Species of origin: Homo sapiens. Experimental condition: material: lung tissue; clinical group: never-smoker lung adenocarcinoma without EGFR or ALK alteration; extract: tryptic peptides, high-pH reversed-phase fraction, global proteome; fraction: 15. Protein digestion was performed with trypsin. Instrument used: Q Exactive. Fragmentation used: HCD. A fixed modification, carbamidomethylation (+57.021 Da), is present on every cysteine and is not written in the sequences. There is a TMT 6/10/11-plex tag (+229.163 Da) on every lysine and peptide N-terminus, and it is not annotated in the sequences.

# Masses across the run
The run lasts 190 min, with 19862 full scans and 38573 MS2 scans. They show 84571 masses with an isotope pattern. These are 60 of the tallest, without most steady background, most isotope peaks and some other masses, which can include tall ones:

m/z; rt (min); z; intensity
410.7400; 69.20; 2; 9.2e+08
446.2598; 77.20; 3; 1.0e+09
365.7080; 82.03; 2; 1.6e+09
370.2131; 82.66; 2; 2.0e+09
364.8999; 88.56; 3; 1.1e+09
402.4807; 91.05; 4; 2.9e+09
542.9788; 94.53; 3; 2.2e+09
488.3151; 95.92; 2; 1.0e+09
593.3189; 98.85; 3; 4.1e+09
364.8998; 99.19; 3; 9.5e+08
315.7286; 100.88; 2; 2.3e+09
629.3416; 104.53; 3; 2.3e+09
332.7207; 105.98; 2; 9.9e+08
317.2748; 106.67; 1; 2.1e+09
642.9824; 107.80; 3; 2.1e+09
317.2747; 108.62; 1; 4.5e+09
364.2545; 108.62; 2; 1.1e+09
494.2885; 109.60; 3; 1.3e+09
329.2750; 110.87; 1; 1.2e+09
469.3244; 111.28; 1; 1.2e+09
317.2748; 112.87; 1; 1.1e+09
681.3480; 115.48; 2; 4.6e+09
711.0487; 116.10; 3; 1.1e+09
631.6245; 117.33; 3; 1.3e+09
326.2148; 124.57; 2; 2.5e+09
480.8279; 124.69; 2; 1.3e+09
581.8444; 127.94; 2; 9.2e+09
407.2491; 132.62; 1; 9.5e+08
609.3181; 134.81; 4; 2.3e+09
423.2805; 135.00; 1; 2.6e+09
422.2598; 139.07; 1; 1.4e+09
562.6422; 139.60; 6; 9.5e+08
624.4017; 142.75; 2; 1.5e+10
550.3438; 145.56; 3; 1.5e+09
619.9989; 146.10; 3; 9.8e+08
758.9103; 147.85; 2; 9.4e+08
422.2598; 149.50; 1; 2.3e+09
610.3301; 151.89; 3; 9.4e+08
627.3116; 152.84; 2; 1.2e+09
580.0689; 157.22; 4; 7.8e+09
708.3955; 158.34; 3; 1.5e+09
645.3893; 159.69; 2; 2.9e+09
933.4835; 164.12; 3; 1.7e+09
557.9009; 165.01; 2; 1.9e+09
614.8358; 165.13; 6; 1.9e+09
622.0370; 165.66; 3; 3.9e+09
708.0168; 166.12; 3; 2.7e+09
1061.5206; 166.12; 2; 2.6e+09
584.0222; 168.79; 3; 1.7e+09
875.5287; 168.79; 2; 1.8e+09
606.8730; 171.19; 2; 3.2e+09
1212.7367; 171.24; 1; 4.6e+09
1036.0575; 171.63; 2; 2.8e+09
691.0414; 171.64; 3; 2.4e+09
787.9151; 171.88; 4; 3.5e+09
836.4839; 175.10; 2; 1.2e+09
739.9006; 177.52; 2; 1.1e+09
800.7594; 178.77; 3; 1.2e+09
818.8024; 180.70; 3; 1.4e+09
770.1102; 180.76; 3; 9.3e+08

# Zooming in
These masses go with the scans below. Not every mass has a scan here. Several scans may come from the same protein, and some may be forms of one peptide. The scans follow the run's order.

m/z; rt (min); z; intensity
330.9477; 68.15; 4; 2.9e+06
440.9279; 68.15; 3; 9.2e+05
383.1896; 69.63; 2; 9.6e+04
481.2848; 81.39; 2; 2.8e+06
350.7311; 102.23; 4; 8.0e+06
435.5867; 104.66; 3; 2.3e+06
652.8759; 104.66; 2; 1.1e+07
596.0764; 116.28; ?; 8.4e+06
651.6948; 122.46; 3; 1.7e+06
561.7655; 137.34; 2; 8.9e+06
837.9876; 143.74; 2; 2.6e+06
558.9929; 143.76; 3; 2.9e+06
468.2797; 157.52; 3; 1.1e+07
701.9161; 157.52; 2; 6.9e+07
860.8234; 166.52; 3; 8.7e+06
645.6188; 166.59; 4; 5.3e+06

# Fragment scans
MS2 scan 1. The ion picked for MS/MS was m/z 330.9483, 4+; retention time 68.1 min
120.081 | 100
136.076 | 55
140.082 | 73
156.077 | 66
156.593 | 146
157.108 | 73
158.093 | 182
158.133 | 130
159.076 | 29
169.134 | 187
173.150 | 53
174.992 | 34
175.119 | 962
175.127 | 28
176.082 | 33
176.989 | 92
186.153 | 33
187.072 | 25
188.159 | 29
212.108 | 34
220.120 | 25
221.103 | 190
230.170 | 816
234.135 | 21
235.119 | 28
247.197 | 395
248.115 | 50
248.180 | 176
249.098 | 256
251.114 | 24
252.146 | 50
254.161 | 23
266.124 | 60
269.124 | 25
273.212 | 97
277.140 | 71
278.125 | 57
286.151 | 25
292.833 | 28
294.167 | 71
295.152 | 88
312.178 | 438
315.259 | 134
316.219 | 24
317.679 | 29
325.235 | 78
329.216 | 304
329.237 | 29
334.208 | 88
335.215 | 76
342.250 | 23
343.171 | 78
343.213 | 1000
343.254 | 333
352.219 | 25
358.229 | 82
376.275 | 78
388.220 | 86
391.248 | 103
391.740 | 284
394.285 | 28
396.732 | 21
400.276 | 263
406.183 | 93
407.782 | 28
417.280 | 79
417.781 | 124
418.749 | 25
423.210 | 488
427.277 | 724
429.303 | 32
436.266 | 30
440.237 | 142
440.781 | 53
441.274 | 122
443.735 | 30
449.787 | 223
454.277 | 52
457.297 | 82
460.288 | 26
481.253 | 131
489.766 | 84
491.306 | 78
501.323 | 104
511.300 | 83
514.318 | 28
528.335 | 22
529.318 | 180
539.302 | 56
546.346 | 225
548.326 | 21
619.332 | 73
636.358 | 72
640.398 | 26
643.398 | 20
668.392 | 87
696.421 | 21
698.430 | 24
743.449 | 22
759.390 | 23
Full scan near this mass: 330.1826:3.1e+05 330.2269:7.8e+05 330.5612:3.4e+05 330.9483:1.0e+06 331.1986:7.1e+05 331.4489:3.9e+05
Sequence: LGERPVQHR [99%]
Peaks accounted for:
  156.593 y2^2
  157.108 y1-H2O
  158.093 y1-NH3
  159.076 int. GE-CO
  175.119 y1
  187.072 int. GE
  212.108 y3-NH3^2
  230.170 cleaved tag
  254.161 int. RP
  266.124 int. QH
  286.151 int. ER
  294.167 y2-H2O
  295.152 y2-NH3
  312.178 y2
  315.259 a1
  334.208 b4-H2O^2
  343.171 int. GER
  343.213 b4^2
  343.254 b1
  388.220 y6-NH3^2
  391.740 b5^2
  396.732 y6^2
  400.276 b2
  423.210 y3-NH3
  440.237 y3
  441.274 b6^2
  481.253 y8-NH3^2
  489.766 y8^2
  501.323 a3
  529.318 b3
  539.302 y4
  619.332 y5-NH3
  636.358 y5
  668.392 b4-NH3

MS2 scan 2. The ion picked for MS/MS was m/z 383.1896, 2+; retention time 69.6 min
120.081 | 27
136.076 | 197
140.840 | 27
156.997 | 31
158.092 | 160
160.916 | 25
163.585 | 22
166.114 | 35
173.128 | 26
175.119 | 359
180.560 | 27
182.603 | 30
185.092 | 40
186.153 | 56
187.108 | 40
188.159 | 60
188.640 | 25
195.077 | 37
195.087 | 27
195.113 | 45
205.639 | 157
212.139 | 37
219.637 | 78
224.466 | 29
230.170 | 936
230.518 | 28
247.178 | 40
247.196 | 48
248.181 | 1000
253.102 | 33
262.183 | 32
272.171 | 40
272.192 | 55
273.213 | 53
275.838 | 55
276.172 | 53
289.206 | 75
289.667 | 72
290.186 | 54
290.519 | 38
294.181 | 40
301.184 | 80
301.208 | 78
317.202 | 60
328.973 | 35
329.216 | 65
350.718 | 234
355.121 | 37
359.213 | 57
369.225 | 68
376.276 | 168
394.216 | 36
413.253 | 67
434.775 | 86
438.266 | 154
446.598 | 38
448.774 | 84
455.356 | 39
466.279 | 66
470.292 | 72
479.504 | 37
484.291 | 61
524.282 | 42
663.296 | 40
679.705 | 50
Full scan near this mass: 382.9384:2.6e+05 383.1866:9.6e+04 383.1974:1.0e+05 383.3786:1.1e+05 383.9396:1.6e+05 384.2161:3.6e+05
Sequence: no peptide assigned

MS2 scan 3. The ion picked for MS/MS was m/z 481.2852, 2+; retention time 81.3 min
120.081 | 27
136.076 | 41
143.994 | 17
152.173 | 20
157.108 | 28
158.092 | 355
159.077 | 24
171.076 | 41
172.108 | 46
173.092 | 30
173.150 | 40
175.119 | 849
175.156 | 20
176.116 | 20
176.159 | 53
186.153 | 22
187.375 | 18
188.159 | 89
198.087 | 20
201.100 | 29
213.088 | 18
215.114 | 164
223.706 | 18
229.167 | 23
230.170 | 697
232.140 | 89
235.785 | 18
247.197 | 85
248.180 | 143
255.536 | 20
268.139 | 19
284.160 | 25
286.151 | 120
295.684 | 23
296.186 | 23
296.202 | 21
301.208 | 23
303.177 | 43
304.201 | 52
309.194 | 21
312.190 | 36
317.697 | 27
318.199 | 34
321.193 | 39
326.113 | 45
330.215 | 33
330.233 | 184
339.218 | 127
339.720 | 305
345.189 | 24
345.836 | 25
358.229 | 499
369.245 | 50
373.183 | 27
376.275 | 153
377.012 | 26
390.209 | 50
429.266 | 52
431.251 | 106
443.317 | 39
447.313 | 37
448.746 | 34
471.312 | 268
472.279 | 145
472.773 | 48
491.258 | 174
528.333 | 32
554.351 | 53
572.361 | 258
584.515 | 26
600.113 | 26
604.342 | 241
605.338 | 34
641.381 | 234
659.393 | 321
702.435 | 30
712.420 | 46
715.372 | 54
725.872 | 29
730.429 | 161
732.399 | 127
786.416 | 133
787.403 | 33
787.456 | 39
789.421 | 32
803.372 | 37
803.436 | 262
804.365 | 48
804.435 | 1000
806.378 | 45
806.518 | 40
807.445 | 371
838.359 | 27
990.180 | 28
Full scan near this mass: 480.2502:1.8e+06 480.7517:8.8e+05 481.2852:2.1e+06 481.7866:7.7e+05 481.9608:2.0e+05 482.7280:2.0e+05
Sequence: QLTSAGR [99%]
Peaks accounted for:
  157.108 y1-H2O
  158.092 y1-NH3
  159.077 int. SA
  175.119 y1
  215.114 y2-NH3
  230.170 cleaved tag
  232.140 y2
  286.151 y3-NH3
  303.177 y3
  330.233 a1
  358.229 b1
  373.183 y4-NH3
  390.209 y4
  443.317 a2
  471.312 b2
  472.279 prec-H2O^2
  472.773 prec-NH3^2
  491.258 y5
  554.351 b3-H2O
  572.361 b3
  604.342 y6
  641.381 b4-H2O
  659.393 b4
  702.435 a5
  712.420 b5-H2O
  730.429 b5
  787.456 b6

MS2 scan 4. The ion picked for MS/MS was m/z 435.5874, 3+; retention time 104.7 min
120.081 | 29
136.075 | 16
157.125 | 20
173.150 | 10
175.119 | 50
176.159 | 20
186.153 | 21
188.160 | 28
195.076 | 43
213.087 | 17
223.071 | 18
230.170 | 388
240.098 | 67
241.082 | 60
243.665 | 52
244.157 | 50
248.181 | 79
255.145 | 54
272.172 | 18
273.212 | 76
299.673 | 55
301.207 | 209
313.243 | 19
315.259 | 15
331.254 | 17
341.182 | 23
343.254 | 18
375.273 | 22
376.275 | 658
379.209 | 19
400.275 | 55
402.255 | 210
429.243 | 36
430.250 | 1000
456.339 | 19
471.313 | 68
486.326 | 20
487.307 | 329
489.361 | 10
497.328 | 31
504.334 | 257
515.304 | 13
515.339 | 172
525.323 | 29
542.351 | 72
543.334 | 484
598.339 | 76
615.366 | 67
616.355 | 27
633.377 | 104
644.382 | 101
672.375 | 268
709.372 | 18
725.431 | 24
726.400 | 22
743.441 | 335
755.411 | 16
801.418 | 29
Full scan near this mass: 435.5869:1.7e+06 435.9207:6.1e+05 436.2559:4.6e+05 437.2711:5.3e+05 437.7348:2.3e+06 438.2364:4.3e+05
Sequence: AELEEQK [98%]
Peaks accounted for:
  230.170 cleaved tag
  244.157 y2-NH3^2
  273.212 a1
  301.207 b1
  376.275 y1
  402.255 a2
  430.250 b2
  486.326 y2-H2O
  487.307 y2-NH3
  504.334 y2
  515.339 a3
  525.323 b3-H2O
  543.334 b3
  615.366 y3-H2O
  616.355 y3-NH3
  633.377 y3
  644.382 a4
  672.375 b4
  801.418 b5

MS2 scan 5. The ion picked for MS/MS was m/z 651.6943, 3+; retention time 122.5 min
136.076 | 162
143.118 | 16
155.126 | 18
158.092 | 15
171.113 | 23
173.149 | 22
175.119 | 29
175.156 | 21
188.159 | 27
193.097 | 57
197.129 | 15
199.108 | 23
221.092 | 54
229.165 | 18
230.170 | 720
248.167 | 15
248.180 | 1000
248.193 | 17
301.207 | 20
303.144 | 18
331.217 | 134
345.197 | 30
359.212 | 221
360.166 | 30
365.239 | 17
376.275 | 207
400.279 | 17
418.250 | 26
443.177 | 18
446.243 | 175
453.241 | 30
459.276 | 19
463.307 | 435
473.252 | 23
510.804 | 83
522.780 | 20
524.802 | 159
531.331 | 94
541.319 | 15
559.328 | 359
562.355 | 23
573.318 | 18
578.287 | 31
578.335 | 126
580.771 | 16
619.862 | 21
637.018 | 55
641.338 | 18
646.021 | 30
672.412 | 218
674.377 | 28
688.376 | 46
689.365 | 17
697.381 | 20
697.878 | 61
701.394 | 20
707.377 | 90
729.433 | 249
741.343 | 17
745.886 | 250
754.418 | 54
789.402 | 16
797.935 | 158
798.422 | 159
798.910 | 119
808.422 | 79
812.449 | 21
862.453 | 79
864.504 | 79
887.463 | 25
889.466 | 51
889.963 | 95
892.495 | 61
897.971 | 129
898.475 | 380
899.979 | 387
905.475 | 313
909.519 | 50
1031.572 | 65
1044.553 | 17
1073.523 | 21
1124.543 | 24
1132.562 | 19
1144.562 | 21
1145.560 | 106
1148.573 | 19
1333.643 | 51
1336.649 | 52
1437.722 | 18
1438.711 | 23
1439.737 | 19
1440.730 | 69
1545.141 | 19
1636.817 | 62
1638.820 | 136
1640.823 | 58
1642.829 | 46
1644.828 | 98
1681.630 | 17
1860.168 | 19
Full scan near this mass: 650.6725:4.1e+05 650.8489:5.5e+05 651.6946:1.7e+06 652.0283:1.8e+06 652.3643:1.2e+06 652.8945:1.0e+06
Sequence: ESLIGYRPTEDSK [99%]
Peaks accounted for:
  136.076 imm(Y)
  143.118 int. IG-CO
  171.113 int. IG
  193.097 int. GY-CO
  199.108 int. PT
  221.092 int. GY
  230.170 cleaved tag
  331.217 a1
  359.212 b1
  376.275 y1
  418.250 a2
  443.177 int. PTED
  446.243 b2
  453.241 y6^2
  463.307 y2
  522.780 y7-NH3^2
  524.802 b7^2
  531.331 a3
  541.319 b3-H2O
  559.328 b3
  578.335 y3
  641.338 y9^2
  646.021 prec-NH3^3
  672.412 b4
  688.376 b10^2
  689.365 y4-H2O
  697.878 y10^2
  707.377 y4
  729.433 b5
  745.886 b11^2
  754.418 y11^2
  789.402 b12^2
  797.935 y12^2
  808.422 y5
  864.504 a6
  887.463 y6-H2O
  892.495 b6
  905.475 y6
  1031.572 b7-NH3
  1044.553 y7-NH3

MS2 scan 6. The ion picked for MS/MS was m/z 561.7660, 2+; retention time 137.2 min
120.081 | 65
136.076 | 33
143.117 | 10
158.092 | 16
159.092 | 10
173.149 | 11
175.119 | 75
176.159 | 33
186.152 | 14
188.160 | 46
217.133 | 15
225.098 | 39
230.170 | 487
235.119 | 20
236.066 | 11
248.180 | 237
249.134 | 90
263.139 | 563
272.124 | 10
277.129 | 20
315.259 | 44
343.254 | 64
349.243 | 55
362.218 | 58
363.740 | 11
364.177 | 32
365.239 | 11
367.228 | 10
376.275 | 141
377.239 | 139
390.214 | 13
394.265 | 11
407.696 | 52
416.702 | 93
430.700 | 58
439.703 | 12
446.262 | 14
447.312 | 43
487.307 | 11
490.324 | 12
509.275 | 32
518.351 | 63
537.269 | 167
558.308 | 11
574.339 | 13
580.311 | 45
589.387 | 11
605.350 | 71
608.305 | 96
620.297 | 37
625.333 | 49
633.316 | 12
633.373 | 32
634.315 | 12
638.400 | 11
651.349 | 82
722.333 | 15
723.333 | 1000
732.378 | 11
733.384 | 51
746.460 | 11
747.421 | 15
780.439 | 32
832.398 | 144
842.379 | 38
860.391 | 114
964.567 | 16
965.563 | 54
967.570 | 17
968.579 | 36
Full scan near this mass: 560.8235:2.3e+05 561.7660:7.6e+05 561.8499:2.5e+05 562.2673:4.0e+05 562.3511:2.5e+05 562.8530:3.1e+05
Sequence: FCADHPF [85%] / other [15%]
Peaks accounted for:
  120.081 imm(F)
  230.170 cleaved tag
  235.119 int. HP
  263.139 y2
  349.243 a1
  377.239 b1
  430.700 b5^2
  509.275 a2
  537.269 b2
  580.311 a3
  608.305 b3
  723.333 b4
  832.398 a5
  842.379 b5-H2O
  860.391 b5

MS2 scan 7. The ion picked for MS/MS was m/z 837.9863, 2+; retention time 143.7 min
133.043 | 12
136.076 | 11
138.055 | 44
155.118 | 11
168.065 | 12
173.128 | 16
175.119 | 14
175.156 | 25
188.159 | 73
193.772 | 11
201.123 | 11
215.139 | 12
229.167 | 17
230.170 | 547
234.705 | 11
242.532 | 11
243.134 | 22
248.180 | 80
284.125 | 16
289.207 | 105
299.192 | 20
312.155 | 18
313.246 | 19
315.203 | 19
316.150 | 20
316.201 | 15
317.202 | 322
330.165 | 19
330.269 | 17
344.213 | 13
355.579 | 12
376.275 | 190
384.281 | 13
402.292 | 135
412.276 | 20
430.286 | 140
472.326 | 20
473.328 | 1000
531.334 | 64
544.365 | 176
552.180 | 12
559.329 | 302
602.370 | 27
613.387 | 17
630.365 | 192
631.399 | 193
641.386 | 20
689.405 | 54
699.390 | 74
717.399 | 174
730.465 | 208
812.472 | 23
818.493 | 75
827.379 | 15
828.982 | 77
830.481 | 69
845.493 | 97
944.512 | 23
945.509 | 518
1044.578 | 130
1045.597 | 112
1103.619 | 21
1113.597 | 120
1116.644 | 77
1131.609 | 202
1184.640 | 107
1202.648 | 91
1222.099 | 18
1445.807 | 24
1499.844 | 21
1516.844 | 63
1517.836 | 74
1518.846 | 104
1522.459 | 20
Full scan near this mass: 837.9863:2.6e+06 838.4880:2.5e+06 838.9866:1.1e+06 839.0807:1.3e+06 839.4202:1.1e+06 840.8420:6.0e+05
Sequence: SIEASLDVSAPK [99%]
Peaks accounted for:
  173.128 int. SL-CO
  201.123 int. SL
  215.139 int. IE-CO
  230.170 cleaved tag
  243.134 int. IE
  289.207 a1
  316.150 int. SLD
  317.202 b1
  376.275 y1
  402.292 a2
  412.276 b2-H2O
  430.286 b2
  473.328 y2
  531.334 a3
  544.365 y3
  559.329 b3
  602.370 a4
  613.387 y4-H2O
  630.365 b4
  631.399 y4
  689.405 a5
  699.390 b5-H2O
  717.399 b5
  730.465 y5
  812.472 b6-H2O
  828.982 prec-H2O^2
  830.481 b6
  845.493 y6
  945.509 b7
  1044.578 b8
  1103.619 a9
  1113.597 b9-H2O
  1116.644 y9
  1131.609 b9
  1184.640 b10-H2O
  1202.648 b10

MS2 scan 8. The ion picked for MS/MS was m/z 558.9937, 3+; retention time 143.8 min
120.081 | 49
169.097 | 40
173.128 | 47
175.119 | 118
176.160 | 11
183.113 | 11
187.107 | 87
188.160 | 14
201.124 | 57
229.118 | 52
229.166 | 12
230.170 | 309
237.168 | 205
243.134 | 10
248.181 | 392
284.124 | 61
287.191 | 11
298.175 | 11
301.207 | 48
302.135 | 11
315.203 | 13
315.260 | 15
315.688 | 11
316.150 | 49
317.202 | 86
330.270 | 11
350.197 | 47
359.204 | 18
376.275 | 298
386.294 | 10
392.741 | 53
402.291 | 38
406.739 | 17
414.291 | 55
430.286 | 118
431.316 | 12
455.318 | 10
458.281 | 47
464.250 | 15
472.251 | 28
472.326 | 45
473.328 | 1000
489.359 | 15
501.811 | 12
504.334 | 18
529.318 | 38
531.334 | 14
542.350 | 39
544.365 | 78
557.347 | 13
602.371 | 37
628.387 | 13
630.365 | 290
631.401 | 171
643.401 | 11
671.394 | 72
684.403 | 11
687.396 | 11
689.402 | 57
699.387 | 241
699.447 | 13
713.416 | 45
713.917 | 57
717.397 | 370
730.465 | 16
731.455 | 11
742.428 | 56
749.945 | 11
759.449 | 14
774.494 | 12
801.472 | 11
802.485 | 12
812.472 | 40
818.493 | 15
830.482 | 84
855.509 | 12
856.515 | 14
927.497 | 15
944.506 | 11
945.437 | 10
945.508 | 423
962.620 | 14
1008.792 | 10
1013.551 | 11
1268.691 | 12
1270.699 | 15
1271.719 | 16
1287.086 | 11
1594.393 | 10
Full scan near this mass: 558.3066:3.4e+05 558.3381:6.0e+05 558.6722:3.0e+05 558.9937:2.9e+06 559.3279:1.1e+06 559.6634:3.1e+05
The same neutral mass as scan 7, at another charge and at about the same time. Recurring here: scan 7's b5, b6, b7, y1, y2, y3, y4 and y5.
Sequence: SIEASLDVSAPK [99%]
Peaks accounted for:
  169.097 int. AP
  173.128 int. SL-CO
  183.113 int. SL-H2O
  187.107 int. VS
  201.124 int. SL
  229.118 int. LD
  230.170 cleaved tag
  237.168 y2^2
  243.134 int. IE
  284.124 int. DVS-H2O
  302.135 int. DVS
  316.150 int. SLD
  317.202 b1
  376.275 y1
  402.291 a2
  430.286 b2
  455.318 y2-H2O
  473.328 y2
  531.334 a3
  544.365 y3
  602.371 a4
  630.365 b4
  631.401 y4
  689.402 a5
  699.387 b5-H2O
  717.397 b5
  730.465 y5
  802.485 a6
  812.472 b6-H2O
  830.482 b6
  927.497 b7-H2O
  945.508 b7

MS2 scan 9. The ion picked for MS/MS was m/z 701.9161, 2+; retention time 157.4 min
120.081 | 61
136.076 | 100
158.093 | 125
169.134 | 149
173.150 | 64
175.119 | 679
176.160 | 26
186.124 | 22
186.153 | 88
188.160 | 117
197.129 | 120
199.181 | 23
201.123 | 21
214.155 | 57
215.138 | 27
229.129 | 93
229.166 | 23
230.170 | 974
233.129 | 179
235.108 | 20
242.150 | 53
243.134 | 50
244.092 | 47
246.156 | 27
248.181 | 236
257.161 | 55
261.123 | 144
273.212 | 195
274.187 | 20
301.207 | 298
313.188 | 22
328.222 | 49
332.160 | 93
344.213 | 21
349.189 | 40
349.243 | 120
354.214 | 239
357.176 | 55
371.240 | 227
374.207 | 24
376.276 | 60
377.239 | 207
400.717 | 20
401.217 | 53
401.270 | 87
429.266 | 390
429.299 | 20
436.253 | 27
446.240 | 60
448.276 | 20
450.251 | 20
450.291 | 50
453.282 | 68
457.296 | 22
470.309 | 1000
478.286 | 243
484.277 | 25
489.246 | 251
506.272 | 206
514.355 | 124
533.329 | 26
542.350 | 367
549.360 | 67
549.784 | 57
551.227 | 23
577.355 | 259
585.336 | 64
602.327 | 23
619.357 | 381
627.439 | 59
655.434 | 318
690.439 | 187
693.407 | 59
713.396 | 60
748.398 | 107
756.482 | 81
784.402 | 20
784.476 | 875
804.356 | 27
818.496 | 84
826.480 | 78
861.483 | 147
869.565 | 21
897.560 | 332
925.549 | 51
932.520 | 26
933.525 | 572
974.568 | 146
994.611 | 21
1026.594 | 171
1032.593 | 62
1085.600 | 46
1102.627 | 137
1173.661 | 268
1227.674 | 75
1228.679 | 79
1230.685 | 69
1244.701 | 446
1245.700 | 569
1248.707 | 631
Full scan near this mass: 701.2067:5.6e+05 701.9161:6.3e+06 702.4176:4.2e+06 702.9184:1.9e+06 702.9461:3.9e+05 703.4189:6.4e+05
Sequence: AQLLELPYAR [99%]
Peaks accounted for:
  136.076 imm(Y)
  158.093 y1-NH3
  175.119 y1
  229.129 y2-NH3
  230.170 cleaved tag
  246.156 y2
  273.212 a1
  301.207 b1
  332.160 int. PYA
  374.207 int. LPY
  401.270 a2
  429.266 b2
  484.277 int. QLLE
  489.246 y4-NH3
  506.272 y4
  514.355 a3
  542.350 b3
  602.327 y5-NH3
  619.357 y5
  627.439 a4
  655.434 b4
  693.407 prec-NH3^2
  748.398 y6
  756.482 a5
  784.476 b5
  861.483 y7
  869.565 a6
  897.560 b6
  974.568 y8
  994.611 b7
  1085.600 y9-NH3
  1102.627 y9

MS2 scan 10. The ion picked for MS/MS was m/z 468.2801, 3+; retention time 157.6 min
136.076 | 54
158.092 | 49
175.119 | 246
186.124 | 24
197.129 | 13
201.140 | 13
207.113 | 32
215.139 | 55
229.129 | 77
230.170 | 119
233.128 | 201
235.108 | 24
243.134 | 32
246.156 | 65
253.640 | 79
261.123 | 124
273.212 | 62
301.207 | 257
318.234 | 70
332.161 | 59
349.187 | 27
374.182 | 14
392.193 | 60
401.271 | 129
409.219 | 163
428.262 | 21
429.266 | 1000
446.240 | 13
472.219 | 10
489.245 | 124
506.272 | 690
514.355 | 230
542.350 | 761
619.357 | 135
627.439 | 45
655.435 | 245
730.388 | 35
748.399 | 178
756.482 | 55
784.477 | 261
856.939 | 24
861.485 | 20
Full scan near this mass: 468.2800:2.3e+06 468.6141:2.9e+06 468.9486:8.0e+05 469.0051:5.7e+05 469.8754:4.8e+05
Same neutral mass as scan 9, at another charge and at about the same time. Recurring here: that scan's b4, b5, y1, y2, y4, y5, y6 and y7.
Sequence: AQLLELPYAR [99%]
Peaks accounted for:
  136.076 imm(Y)
  158.092 y1-NH3
  175.119 y1
  207.113 int. YA-CO
  215.139 int. LE-CO
  229.129 y2-NH3
  230.170 cleaved tag
  233.128 int. PY-CO
  235.108 int. YA
  243.134 int. LE
  246.156 y2
  253.640 y4^2
  261.123 int. PY
  273.212 a1
  301.207 b1
  332.161 int. PYA
  392.193 y3-NH3
  401.271 a2
  409.219 y3
  429.266 b2
  489.245 y4-NH3
  506.272 y4
  514.355 a3
  542.350 b3
  619.357 y5
  627.439 a4
  655.435 b4
  730.388 y6-H2O
  748.399 y6
  756.482 a5
  784.477 b5
  861.485 y7

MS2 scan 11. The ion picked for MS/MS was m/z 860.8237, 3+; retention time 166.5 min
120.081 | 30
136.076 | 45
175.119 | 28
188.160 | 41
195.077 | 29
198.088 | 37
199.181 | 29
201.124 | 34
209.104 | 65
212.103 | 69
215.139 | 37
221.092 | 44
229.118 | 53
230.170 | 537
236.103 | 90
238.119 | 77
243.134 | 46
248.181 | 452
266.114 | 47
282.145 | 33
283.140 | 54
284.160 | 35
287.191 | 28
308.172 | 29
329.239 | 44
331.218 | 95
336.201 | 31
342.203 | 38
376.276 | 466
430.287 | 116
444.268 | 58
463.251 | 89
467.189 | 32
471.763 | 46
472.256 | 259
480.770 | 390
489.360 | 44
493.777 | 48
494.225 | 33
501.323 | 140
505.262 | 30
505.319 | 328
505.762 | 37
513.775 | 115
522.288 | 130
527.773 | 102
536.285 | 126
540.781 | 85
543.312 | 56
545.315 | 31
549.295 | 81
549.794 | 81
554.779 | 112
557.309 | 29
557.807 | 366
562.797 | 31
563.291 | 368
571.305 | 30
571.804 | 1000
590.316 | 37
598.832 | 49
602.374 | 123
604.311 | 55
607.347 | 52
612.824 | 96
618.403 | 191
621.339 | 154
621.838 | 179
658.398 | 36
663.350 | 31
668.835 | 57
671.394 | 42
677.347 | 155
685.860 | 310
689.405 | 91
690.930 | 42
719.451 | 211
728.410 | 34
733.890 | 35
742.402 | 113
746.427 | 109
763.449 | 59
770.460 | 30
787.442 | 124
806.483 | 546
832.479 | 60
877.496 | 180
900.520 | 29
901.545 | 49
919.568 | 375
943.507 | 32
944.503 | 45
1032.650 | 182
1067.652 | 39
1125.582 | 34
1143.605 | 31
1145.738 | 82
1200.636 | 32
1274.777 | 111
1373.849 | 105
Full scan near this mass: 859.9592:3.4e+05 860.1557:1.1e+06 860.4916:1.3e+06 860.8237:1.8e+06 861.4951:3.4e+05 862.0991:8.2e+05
Sequence: TVATSGNM[+15.9949]QAVELLLSTLEK via the M+1 peak [85%] / other [15%]
Peaks accounted for:
  230.170 cleaved tag
  331.218 b1
  342.203 int. VEL
  376.276 y1
  430.287 b2
  501.323 b3
  505.319 y2
  602.374 b4
  618.403 y3
  671.394 b5-H2O
  689.405 b5
  719.451 y4
  728.410 b6-H2O
  746.427 b6
  806.483 y5
  919.568 y6
  943.507 b8-CH4SO
  944.503 b8-CH4SO 13C
  1032.650 y7
  1145.738 y8
  1274.777 y9
  1373.849 y10

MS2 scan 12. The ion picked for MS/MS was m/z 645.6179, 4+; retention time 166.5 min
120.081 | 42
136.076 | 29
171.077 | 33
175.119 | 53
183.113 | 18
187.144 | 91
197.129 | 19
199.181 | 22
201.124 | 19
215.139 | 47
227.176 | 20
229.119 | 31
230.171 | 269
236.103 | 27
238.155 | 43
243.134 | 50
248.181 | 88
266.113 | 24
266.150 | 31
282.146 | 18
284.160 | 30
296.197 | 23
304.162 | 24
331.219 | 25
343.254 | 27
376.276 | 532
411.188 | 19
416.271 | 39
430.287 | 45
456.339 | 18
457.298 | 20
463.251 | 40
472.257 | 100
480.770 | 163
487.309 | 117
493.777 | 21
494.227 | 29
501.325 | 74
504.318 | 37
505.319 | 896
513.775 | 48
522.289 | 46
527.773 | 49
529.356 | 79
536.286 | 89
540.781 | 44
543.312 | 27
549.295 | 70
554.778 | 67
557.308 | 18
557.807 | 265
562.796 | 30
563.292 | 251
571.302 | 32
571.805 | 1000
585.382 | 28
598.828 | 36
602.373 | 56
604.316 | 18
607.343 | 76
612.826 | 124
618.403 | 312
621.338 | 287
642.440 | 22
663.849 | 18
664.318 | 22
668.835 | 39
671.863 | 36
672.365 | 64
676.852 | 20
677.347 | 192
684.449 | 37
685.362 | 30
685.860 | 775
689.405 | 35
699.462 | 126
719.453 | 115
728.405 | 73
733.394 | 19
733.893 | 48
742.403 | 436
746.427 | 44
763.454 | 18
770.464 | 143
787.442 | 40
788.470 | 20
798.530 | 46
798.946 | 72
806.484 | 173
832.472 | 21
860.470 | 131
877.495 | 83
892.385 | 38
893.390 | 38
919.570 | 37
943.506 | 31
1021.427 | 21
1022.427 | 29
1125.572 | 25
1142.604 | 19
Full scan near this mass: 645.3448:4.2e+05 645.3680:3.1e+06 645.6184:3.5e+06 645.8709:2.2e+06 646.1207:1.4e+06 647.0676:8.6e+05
Sequence: TVATSGNM[+15.9949]QAVELLLSTLEK [90%]
Peaks accounted for:
  230.171 cleaved tag
  331.219 b1
  376.276 y1
  430.287 b2
  487.309 y2-H2O
  501.325 b3
  505.319 y2
  602.373 b4
  618.403 y3
  689.405 b5
  719.453 y4
  746.427 b6
  788.470 y5-H2O
  806.484 y5
  832.472 a7
  860.470 b7
  919.570 y6
  943.506 b8-CH4SO
  1142.604 b10-CH4SO

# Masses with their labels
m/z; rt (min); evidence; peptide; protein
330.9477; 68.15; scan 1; LGERPVQHR; CAPG
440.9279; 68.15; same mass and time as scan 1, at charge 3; LGERPVQHR; CAPG
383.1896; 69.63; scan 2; unassigned; -
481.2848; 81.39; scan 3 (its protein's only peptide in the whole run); QLTSAGR; PIGO (rests on one peptide)
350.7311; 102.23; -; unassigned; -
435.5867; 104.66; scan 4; AELEEQK; AHNAK2 (or a close relative)
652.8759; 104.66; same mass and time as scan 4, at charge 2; AELEEQK; AHNAK2 (or a close relative)
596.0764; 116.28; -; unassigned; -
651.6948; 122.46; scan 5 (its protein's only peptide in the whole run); ESLIGYRPTEDSK; IFNGR1 (rests on one peptide)
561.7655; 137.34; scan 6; FCADHPF; SERPINB9 (or a close relative)
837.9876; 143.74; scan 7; SIEASLDVSAPK; AHNAK2
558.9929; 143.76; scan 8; SIEASLDVSAPK; AHNAK2
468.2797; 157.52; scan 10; AQLLELPYAR; SERPINB9
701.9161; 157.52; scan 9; AQLLELPYAR; SERPINB9
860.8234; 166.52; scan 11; TVATSGNM[+15.9949]QAVELLLSTLEK via the M+1 peak; IFIH1
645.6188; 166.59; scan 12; TVATSGNM[+15.9949]QAVELLLSTLEK; IFIH1

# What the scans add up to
- Scans 4, 7 and 8: 2 peptides of Protein AHNAK2 (AHNAK2, Q8IVF2). These scans cover residues 3491-3502 and 5719-5725 of its 5795 residues. 1 of the peptides could also come from a close relative.
- Scans 6, 9 and 10: 2 peptides of Serpin B9 (SERPINB9, P50453). These scans cover residues 214-223 and 349-355 of its 376 residues. 1 of the peptides could also come from a close relative.